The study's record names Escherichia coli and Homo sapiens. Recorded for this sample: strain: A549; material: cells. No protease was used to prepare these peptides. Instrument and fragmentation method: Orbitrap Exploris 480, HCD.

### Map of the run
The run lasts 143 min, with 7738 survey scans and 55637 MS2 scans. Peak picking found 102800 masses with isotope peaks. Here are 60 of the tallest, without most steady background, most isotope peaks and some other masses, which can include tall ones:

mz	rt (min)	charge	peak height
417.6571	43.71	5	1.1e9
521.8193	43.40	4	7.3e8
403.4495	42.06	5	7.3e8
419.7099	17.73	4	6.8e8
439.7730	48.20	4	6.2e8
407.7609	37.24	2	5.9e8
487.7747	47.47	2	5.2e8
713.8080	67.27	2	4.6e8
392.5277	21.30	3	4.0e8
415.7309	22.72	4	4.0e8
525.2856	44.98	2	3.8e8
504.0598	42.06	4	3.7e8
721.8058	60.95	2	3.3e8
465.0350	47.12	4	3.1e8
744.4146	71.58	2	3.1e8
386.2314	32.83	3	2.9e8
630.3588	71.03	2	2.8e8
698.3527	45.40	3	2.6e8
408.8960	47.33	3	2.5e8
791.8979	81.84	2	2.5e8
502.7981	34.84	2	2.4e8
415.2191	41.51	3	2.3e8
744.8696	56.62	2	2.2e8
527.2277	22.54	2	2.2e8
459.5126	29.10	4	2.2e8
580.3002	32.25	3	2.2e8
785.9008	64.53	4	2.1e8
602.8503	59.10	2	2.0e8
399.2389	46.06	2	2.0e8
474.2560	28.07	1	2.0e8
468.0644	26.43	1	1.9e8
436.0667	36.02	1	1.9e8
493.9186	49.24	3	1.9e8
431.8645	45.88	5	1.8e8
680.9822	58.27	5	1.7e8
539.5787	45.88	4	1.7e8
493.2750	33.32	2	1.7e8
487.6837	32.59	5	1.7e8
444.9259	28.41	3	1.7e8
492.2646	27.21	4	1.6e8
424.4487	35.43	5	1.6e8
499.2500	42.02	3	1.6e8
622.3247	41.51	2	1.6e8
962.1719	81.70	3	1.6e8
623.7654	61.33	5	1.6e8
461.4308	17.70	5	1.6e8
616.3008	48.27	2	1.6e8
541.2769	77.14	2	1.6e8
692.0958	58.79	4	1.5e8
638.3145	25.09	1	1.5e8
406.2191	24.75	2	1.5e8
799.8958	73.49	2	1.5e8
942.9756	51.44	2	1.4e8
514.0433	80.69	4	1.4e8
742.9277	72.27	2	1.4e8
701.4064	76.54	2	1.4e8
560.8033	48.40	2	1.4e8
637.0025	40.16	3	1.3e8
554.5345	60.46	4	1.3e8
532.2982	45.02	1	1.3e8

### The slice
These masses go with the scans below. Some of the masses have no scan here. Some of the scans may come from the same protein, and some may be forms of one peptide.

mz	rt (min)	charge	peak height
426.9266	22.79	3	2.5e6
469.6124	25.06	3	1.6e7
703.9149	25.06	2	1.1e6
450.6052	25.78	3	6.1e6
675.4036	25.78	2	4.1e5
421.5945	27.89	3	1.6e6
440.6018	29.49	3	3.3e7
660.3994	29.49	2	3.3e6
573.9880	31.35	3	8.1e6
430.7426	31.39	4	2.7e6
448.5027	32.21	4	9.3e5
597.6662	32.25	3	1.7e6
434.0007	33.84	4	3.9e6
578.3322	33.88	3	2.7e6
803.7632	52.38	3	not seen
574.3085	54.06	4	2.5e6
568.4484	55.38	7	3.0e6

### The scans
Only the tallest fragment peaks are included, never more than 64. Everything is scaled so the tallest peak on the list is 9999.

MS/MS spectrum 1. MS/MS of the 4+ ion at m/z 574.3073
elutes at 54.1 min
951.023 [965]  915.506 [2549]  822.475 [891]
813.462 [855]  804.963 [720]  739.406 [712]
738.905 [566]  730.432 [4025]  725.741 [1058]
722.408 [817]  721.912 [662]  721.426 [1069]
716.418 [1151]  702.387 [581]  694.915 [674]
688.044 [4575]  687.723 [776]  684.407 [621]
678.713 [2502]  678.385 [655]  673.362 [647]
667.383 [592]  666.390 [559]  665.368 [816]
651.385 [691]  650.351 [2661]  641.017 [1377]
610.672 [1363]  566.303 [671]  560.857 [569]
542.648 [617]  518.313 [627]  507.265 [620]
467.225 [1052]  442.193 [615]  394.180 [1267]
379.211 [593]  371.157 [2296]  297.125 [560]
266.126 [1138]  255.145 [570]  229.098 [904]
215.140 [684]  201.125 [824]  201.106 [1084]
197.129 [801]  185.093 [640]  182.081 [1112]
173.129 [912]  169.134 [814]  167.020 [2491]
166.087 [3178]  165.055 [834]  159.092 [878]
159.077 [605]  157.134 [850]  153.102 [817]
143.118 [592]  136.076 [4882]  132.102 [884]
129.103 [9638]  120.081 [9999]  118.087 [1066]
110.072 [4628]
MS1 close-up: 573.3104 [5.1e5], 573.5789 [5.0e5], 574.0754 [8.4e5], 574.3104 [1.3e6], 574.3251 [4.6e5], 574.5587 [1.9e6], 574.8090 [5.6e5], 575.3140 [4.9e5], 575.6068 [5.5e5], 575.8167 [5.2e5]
Fragment matches: y1 +F 166.087 | y2 +M 297.125 | y3 +P 394.180 | b3 +GAH 266.126 | b4 +L 379.211 | b5 +Q 507.265 | b13(2+) 651.385 | b14(2+) +S 694.915 | b15(2+) +A 730.432 | b17(2+) +PS 822.475 | b19(2+) +AD 915.506 | b19(3+) 610.672 | b20(2+) +A 951.023 | b15-H2O(2+) 721.426 | b15-NH3(2+) 721.912 | b17-H2O(2+) 813.462 | int. PSAD 371.157 | int. PSADA 442.193 | imm H 110.072 | imm F 120.081 | b15-NH3(2+) isotope 722.408
Possible identities:
* GAHLQGGAKRVIISAPSADAPMF, very strong, 99%
Protein: Glyceraldehyde-3-phosphate dehydrogenase (GAPDH, P04406)

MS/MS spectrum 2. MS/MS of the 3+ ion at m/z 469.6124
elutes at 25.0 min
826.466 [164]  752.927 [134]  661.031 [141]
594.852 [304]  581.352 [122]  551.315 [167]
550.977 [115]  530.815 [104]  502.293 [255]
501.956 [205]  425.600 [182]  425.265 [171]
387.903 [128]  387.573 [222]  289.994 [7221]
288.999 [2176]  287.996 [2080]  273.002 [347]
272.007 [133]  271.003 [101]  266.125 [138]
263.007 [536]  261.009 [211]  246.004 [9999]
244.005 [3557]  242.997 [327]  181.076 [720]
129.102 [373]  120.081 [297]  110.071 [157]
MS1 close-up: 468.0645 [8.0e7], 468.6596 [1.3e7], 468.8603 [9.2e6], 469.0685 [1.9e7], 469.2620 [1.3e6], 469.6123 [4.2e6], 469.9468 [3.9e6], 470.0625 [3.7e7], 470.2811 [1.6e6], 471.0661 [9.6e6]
Fragment matches: b3 +GAH 266.125 | b12(2+) 594.852 | imm H 110.071
Possible identities:
* GAHLQGGAKRVIIS, weak, 60%
Protein: Glyceraldehyde-3-phosphate dehydrogenase (GAPDH, P04406), if the peptide is right

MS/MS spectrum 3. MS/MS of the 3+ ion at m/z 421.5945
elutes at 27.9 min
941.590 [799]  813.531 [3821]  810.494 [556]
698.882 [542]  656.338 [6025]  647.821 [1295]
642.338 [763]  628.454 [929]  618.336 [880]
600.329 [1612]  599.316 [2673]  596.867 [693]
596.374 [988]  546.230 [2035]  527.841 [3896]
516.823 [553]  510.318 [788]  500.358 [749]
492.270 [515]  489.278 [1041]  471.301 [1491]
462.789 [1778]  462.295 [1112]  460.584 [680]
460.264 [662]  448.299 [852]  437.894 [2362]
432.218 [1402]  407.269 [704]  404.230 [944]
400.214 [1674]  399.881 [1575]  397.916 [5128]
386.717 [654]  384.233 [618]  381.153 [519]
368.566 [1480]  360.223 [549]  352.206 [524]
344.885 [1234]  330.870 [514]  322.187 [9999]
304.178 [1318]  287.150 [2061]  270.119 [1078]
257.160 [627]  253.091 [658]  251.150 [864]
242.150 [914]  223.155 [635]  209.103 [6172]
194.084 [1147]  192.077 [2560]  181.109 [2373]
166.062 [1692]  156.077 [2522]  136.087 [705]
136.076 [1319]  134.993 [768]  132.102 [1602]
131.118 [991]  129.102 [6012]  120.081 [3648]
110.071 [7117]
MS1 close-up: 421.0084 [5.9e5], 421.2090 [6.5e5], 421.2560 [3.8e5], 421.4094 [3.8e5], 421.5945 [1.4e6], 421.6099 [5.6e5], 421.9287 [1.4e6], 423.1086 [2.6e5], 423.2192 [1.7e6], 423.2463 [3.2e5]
Fragment matches: y1 +I 132.102 | y4 +RVI 500.358 | y5 +K 628.454 | y8 +GGA 813.531 | y8(2+) 407.269 | y9 +Q 941.590 | y9(2+) 471.301 | y10(2+) +L 527.841 | y11(2+) +H 596.374 | y11(3+) 397.916 | b2 +AH 209.103 | b3 +L 322.187 | b9(2+) 460.264 | y9-NH3(2+) 462.789 | b3-H2O 304.178 | a2 181.109 | int. GAK 257.160 | imm H 110.071
Possible identities:
* AHLQGGAKRVII, very strong, 99%
Protein: Glyceraldehyde-3-phosphate dehydrogenase (GAPDH, P04406)

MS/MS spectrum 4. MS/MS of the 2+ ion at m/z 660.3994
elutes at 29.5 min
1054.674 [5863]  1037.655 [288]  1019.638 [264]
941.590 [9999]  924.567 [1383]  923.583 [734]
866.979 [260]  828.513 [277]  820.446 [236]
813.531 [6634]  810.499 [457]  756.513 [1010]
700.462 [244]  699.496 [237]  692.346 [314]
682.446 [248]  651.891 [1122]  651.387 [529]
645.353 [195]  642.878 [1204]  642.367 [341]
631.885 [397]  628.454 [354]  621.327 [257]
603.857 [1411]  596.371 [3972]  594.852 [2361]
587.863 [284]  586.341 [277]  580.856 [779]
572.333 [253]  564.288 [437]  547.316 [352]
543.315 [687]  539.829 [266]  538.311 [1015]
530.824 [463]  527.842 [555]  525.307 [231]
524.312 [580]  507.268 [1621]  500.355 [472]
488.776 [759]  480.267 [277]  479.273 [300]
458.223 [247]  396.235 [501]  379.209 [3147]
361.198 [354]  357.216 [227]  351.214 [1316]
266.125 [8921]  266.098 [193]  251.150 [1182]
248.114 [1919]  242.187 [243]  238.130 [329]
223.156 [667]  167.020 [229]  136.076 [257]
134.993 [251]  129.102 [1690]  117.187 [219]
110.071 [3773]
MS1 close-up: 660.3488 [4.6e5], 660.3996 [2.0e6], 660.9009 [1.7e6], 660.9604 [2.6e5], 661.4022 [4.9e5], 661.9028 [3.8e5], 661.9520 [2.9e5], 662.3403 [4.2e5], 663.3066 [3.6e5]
Relative to scan 3, the neutral mass is about 57.02 Da heavier. The peaks in common include scan 3's y4, y5, y8, y9, y10(2+) and y11(2+). Moved by the same mass, divided by the ion's charge: scan 3's b2 to 266.125 (b3 here), b3 to 379.209 (b4 here), b9(2+) to 488.776 (b10(2+) here).
Fragment matches: y4 500.355 | y5 +K 628.454 | y7 +GA 756.513 | y8 +G 813.531 | y9 +Q 941.590 | y10 +L 1054.674 | y10(2+) 527.842 | y11(2+) +H 596.371 | y12(2+) +A 631.885 | b3 +GAH 266.125 | b4 +L 379.209 | b5 +Q 507.268 | b6 +G 564.288 | b8 +GA 692.346 | b9 +K 820.446 | b10(2+) +R 488.776 | b11(2+) +V 538.311 | b12(2+) +I 594.852 | y9-NH3 924.567 | y10-NH3 1037.655 | y11-NH3(2+) 587.863 | b3-H2O 248.114 | b4-H2O 361.198 | b10-NH3(2+) 480.267 | b12-NH3(2+) 586.341 | a3 238.130 | a4 351.214 | a5 479.273 | prec-NH3(2+) 651.891 | int. HL-CO 223.156 | int. HL 251.150 | imm H 110.071
Possible identities:
* GAHLQGGAKRVII, very strong, 99%
Protein: Glyceraldehyde-3-phosphate dehydrogenase (GAPDH, P04406)

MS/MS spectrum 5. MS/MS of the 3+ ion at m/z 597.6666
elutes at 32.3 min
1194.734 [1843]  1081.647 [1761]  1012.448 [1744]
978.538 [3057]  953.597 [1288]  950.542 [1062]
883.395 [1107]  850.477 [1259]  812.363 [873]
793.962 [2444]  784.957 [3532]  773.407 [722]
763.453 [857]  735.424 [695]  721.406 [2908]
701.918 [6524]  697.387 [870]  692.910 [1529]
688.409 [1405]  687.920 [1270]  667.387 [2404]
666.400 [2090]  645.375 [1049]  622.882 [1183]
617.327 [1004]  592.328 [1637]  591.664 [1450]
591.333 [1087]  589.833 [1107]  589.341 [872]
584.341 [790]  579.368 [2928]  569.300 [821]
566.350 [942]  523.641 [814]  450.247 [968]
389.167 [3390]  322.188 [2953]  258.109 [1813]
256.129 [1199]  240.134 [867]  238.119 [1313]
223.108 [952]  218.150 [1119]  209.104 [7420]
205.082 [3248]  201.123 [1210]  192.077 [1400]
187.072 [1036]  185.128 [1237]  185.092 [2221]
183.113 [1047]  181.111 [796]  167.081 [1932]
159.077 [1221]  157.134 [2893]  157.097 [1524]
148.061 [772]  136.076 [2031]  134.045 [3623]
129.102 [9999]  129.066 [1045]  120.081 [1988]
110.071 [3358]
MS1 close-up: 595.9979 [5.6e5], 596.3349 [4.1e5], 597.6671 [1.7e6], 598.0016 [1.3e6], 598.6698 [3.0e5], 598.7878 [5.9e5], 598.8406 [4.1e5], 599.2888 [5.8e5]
Fragment matches: y1 +D 134.045 | y2 +A 205.082 | y4 +PS 389.167 | y8 773.407 | b2 +AH 209.104 | b3 +L 322.188 | b4 +Q 450.247 | b12(2+) 622.882 | b13(2+) +S 666.400 | b14(2+) +A 701.918 | b16(2+) +PS 793.962 | y2-H2O 187.072 | b14-H2O(2+) 692.910 | b16-H2O(2+) 784.957 | a2 181.111 | prec-H2O(3+) 591.664 | int. SAP-H2O 238.119 | int. SAP 256.129 | imm H 110.071
Possible identities:
* AHLQGGAKRVIISAPSAD, very strong, 99%
Protein: Glyceraldehyde-3-phosphate dehydrogenase (GAPDH, P04406)

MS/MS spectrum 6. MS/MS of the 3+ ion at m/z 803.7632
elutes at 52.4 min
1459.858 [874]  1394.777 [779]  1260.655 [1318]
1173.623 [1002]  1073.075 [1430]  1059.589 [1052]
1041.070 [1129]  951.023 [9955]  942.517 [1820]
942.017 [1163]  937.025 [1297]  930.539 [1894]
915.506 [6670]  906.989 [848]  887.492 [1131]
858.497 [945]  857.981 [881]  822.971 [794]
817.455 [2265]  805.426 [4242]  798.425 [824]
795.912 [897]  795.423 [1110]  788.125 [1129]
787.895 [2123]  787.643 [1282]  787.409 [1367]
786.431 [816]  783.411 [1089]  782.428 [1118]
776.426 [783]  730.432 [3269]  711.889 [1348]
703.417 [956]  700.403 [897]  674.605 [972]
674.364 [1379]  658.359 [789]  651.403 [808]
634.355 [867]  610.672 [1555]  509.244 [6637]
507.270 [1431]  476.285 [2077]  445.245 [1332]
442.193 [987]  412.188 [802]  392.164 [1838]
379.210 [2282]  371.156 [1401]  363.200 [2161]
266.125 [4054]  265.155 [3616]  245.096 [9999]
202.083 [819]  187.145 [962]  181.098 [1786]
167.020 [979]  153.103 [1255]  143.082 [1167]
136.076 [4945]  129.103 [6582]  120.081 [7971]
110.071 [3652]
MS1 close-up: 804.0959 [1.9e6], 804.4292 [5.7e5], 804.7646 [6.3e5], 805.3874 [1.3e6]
Against scan 1, this peptide measures about 115.07 Da heavier. Shared peaks include that scan's b3, b4, b5, b15(2+), b19(2+) and b20(2+). Shifted by that mass: scan 1's y2 to 412.188 (y3 here), y3 to 509.244 (y4 here).
Fragment matches: y2 +FV 265.155 | y3 +M[+15.9949] 412.188 | y4 +P 509.244 | y15(2+) 795.423 | b3 +GAH 266.125 | b4 +L 379.210 | b5 +Q 507.270 | b13(2+) 651.403 | b15 +SA 1459.858 | b15(2+) 730.432 | b18(2+) +PSA 857.981 | b19(2+) +D 915.506 | b20(2+) +A 951.023 | b22(2+) +PM[+15.9949] 1073.075 | y4-CH4SO 445.245 | b19-NH3(2+) 906.989 | b20-H2O(2+) 942.017 | b20-NH3(2+) 942.517 | prec-CH4SO(3+) 782.428 | int. PM[+15.9949] 245.096 | int. PSAD 371.156 | int. PM[+15.9949]F 392.164 | int. PSADA 442.193 | imm H 110.071 | imm F 120.081
Possible identities:
* GAHLQGGAKRVIISAPSADAPM[+15.9949]FV, strong, 90%
Protein: Glyceraldehyde-3-phosphate dehydrogenase (GAPDH, P04406)

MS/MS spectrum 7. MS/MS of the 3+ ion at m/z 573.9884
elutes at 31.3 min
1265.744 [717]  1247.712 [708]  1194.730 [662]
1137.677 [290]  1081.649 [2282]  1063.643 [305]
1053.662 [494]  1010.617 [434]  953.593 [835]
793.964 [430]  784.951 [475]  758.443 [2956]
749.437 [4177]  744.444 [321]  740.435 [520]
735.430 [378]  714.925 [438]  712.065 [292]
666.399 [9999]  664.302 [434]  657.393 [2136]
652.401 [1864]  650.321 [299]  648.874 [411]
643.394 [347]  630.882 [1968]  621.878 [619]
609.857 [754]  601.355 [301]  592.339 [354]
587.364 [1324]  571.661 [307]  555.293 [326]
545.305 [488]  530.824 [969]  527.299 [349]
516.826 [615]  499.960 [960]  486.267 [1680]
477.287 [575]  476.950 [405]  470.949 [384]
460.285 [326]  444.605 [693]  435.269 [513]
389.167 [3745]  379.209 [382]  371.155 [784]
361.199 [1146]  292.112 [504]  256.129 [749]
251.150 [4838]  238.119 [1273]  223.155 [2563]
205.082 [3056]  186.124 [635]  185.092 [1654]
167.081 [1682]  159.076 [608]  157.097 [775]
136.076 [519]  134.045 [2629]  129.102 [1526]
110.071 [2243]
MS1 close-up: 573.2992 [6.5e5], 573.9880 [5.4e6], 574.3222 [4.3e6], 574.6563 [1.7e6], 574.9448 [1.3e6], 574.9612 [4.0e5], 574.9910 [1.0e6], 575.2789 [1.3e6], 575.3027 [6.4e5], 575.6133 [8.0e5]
Compared with scan 5, this peptide measures about 71.03 Da lighter. Recurring here: that scan's y1, y2 and y4. Moved by the same mass, divided by the ion's charge: scan 5's b3 to 251.150 (b2 here), b4 to 379.209 (b3 here), b12(2+) to 587.364 (b11(2+) here), b13(2+) to 630.882 (b12(2+) here), b14(2+) to 666.399 (b13(2+) here).
Fragment matches: y1 +D 134.045 | y2 +A 205.082 | y3 +S 292.112 | y4 +P 389.167 | b2 +HL 251.150 | b3 +Q 379.209 | b10(2+) 530.824 | b11(2+) +I 587.364 | b12(2+) +S 630.882 | b13(2+) +A 666.399 | b14(2+) +P 714.925 | b15(2+) +S 758.443 | b16(2+) +A 793.964 | y4-H2O 371.155 | b3-H2O 361.199 | b12-H2O(2+) 621.878 | b13-H2O(2+) 657.393 | b15-H2O(2+) 749.437 | b16-H2O(2+) 784.951 | a2 223.155 | int. PS-CO 157.097 | int. SA 159.076 | int. PS-H2O 167.081 | int. PS 185.092 | int. SAP-H2O 238.119 | int. SAP 256.129 | imm H 110.071
Possible identities:
* HLQGGAKRVIISAPSAD, very strong, 99%
Protein: Glyceraldehyde-3-phosphate dehydrogenase (GAPDH, P04406)

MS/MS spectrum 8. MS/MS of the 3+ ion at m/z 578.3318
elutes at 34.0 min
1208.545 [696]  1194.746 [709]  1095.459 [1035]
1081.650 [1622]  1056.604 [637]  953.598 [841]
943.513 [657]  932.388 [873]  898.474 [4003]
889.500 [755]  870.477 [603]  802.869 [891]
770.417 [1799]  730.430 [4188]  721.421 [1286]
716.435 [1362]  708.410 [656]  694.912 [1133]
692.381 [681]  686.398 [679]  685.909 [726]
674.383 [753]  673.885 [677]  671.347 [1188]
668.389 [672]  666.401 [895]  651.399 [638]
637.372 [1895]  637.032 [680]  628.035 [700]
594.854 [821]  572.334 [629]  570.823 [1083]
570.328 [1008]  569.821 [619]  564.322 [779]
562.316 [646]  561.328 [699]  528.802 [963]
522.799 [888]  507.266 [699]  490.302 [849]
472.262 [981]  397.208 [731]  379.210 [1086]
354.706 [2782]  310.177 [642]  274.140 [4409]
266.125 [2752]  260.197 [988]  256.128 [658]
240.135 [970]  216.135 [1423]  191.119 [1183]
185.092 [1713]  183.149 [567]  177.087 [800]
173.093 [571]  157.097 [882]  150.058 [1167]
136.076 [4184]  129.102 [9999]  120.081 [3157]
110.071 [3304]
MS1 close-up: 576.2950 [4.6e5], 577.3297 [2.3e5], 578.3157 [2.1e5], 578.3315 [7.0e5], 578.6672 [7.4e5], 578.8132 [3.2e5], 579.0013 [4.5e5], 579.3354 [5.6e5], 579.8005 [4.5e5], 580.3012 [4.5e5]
Relative to scan 4, this peptide measures about 413.19 Da heavier. The peaks in common include that scan's b3, b4, b5 and b12(2+).
Fragment matches: y2 +SA 177.087 | y3 +P 274.140 | b3 +GAH 266.125 | b4 +L 379.210 | b5 +Q 507.266 | b12(2+) 594.854 | b13(2+) +I 651.399 | b14(2+) +S 694.912 | b15(2+) +A 730.430 | y3-H2O 256.128 | b14-H2O(2+) 685.909 | b14-NH3(2+) 686.398 | b15-H2O(2+) 721.421 | prec-H2O(3+) 572.334 | imm H 110.071
Possible identities:
* GAHLQGGAKRVIISAPSA, strong, 90%
Protein: Glyceraldehyde-3-phosphate dehydrogenase (GAPDH, P04406)

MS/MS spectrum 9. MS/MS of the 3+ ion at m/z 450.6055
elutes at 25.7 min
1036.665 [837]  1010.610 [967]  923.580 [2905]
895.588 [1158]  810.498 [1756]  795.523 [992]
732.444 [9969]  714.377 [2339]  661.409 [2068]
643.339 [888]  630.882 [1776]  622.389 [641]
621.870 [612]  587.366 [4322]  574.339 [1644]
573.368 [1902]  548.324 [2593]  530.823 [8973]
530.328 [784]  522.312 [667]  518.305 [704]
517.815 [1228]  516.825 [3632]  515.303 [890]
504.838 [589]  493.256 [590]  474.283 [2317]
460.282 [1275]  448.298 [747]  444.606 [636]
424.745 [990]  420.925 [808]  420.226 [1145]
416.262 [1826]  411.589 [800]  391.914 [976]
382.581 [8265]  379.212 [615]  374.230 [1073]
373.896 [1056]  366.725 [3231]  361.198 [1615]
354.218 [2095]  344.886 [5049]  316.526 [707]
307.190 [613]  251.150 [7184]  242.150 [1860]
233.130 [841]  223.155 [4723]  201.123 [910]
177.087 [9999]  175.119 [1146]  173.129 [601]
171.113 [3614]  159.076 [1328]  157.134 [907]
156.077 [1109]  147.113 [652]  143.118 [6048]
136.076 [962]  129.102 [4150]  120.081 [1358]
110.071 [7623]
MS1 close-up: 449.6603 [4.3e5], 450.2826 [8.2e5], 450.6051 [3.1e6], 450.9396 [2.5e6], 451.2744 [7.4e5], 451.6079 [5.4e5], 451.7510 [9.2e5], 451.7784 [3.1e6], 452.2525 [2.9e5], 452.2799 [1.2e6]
Relative to scan 7, this peptide measures about 370.15 Da lighter. The peaks in common include scan 7's b2, b3, b10(2+), b11(2+) and b12(2+).
Fragment matches: y2 +SA 177.087 | b2 +HL 251.150 | b3 +Q 379.212 | b5 +GG 493.256 | b8(2+) +AKR 424.745 | b9(2+) +V 474.283 | b10(2+) +I 530.823 | b11(2+) +I 587.366 | b12(2+) +S 630.882 | y2-H2O 159.076 | b3-H2O 361.198 | b10-NH3(2+) 522.312 | b12-H2O(2+) 621.870 | a2 223.155 | prec-H2O(3+) 444.606 | imm H 110.071
Possible identities:
* HLQGGAKRVIISA, very strong, 99%
Protein: Glyceraldehyde-3-phosphate dehydrogenase (GAPDH, P04406)

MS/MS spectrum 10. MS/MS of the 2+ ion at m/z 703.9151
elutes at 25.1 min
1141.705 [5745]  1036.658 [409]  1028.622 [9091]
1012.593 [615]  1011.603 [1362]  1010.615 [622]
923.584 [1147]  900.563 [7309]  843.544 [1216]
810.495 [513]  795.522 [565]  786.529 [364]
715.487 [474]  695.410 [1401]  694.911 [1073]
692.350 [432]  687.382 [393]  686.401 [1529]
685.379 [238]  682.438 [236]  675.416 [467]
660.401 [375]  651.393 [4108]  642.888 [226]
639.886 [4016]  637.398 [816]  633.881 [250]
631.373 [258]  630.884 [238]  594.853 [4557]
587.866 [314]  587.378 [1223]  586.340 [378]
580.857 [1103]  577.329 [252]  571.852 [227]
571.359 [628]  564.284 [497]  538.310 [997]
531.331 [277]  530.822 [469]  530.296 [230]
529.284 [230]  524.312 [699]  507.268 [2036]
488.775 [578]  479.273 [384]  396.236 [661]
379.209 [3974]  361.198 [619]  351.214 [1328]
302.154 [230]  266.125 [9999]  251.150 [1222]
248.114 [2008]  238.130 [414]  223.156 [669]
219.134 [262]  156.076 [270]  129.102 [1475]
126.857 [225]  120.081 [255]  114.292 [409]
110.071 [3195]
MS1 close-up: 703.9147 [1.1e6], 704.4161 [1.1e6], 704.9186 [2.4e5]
Compared with scan 4, the neutral mass is about 87.03 Da heavier. Shared peaks include that scan's b3, b4, b5, b6, b8, b10(2+), b11(2+) and b12(2+). Shifted by that mass: that scan's y5 to 715.487 (y6 here), y7 to 843.544 (y8 here), y8 to 900.563 (y9 here), y9 to 1028.622 (y10 here), y10 to 1141.705 (y11 here).
Fragment matches: y2 +IS 219.134 | y6 715.487 | y8 +GA 843.544 | y9 +G 900.563 | y10 +Q 1028.622 | y11 +L 1141.705 | y11(2+) 571.359 | y12(2+) +H 639.886 | b3 +GAH 266.125 | b4 +L 379.209 | b5 +Q 507.268 | b6 +G 564.284 | b8 +GA 692.350 | b10(2+) +KR 488.775 | b11(2+) +V 538.310 | b12(2+) +I 594.853 | b13(2+) +I 651.393 | y10-H2O 1010.615 | y10-NH3 1011.603 | y12-H2O(2+) 630.884 | y12-NH3(2+) 631.373 | b3-H2O 248.114 | b4-H2O 361.198 | b7-H2O(2+) 302.154 | b12-NH3(2+) 586.340 | a3 238.130 | a4 351.214 | a5 479.273 | prec-H2O(2+) 694.911 | int. HL-CO 223.156 | int. HL 251.150 | imm H 110.071 | prec-H2O(2+) isotope 695.410
Possible identities:
* GAHLQGGAKRVIIS, very strong, 99%
Protein: Glyceraldehyde-3-phosphate dehydrogenase (GAPDH, P04406)

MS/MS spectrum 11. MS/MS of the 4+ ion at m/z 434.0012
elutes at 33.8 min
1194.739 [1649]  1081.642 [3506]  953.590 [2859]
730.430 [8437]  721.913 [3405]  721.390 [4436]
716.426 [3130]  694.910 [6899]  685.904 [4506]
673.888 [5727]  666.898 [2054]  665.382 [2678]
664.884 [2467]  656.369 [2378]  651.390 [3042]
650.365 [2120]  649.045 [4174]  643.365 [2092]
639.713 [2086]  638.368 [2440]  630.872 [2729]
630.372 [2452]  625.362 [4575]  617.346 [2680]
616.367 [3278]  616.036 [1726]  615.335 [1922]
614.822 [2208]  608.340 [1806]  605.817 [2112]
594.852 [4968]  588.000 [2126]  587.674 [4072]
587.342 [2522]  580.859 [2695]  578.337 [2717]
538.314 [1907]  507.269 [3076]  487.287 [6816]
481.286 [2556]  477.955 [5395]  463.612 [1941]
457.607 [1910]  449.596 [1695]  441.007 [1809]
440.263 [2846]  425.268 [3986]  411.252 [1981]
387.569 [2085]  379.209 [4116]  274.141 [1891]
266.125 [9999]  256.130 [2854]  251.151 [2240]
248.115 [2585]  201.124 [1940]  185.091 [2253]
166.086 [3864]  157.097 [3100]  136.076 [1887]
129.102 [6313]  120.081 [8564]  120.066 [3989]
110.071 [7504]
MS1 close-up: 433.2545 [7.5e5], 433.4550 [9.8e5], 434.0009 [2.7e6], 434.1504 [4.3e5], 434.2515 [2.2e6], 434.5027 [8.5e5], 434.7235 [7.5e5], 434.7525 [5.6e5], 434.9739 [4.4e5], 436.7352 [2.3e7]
The same neutral mass as scan 8, at another charge and at about the same time. The peaks in common include scan 8's b3, b4, b5, b12(2+), b13(2+), b14(2+), b15(2+) and y3.
Fragment matches: y3 +PSA 274.141 | b3 +GAH 266.125 | b4 +L 379.209 | b5 +Q 507.269 | b11(2+) 538.314 | b12(2+) +I 594.852 | b13(2+) +I 651.390 | b14(2+) +S 694.910 | b14(3+) 463.612 | b15(2+) +A 730.430 | b15(3+) 487.287 | y3-H2O 256.130 | b3-H2O 248.115 | b14-H2O(2+) 685.904 | b15-NH3(2+) 721.913 | prec(3+) 578.337 | imm H 110.071
Possible identities:
* GAHLQGGAKRVIISAPSA, strong, 90%
Protein: Glyceraldehyde-3-phosphate dehydrogenase (GAPDH, P04406)

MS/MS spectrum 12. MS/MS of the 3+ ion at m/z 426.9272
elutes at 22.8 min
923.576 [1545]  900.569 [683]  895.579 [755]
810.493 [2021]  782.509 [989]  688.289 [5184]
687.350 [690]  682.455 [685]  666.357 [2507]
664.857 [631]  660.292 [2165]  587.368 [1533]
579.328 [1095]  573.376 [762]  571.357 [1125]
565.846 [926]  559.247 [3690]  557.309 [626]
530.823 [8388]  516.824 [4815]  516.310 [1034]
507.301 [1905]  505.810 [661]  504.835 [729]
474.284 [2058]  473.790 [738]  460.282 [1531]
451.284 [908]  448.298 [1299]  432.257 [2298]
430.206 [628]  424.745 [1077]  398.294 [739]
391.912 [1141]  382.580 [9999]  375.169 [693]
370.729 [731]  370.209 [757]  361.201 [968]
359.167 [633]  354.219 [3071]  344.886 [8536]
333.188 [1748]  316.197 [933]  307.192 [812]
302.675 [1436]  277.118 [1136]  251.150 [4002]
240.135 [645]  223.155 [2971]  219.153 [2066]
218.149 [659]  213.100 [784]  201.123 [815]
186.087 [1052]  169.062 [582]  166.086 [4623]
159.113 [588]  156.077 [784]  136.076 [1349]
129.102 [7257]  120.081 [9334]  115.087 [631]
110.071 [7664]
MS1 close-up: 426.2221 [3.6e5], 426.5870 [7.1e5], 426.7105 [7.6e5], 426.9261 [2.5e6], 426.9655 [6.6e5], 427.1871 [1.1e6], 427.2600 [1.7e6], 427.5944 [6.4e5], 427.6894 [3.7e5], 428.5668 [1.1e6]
Compared with scan 9, the neutral mass is about 71.03 Da lighter. The peaks in common include that scan's b2, b8(2+), b9(2+), b10(2+) and b11(2+).
Fragment matches: y9 900.569 | y11(2+) +LQ 571.357 | b2 +HL 251.150 | b8(2+) 424.745 | b9(2+) +V 474.284 | b10(2+) +I 530.823 | b11(2+) +I 587.368 | y2-H2O 201.123 | y10-H2O(2+) 505.810 | b3-H2O 361.201 | a2 223.155 | int. GGA 186.087 | imm H 110.071
Possible identities:
* HLQGGAKRVIIS, very strong, 99%
Protein: Glyceraldehyde-3-phosphate dehydrogenase (GAPDH, P04406)

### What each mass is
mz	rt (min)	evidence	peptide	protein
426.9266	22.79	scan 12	HLQGGAKRVIIS	GAPDH
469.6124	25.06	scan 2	GAHLQGGAKRVIIS (uncertain)	GAPDH, if the peptide is right
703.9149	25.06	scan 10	GAHLQGGAKRVIIS	GAPDH
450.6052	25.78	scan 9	HLQGGAKRVIISA	GAPDH
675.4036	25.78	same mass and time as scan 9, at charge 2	HLQGGAKRVIISA	GAPDH
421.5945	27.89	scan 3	AHLQGGAKRVII	GAPDH
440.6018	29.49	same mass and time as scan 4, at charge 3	GAHLQGGAKRVII	GAPDH
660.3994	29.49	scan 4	GAHLQGGAKRVII	GAPDH
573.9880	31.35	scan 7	HLQGGAKRVIISAPSAD	GAPDH
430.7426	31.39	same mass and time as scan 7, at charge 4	HLQGGAKRVIISAPSAD	GAPDH
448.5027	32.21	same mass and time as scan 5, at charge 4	AHLQGGAKRVIISAPSAD	GAPDH
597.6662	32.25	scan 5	AHLQGGAKRVIISAPSAD	GAPDH
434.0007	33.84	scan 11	GAHLQGGAKRVIISAPSA	GAPDH
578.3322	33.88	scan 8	GAHLQGGAKRVIISAPSA	GAPDH
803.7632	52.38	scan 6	GAHLQGGAKRVIISAPSADAPM[+15.9949]FV	GAPDH
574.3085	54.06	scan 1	GAHLQGGAKRVIISAPSADAPMF	GAPDH
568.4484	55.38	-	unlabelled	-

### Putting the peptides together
- Scans 1, 3, 4, 5, 6, 7, 8, 9, 10, 11 and 12: 10 peptides of Glyceraldehyde-3-phosphate dehydrogenase (GAPDH, P04406). These scans cover residues 109-132 of its 335 residues. Scan 2 may belong here too.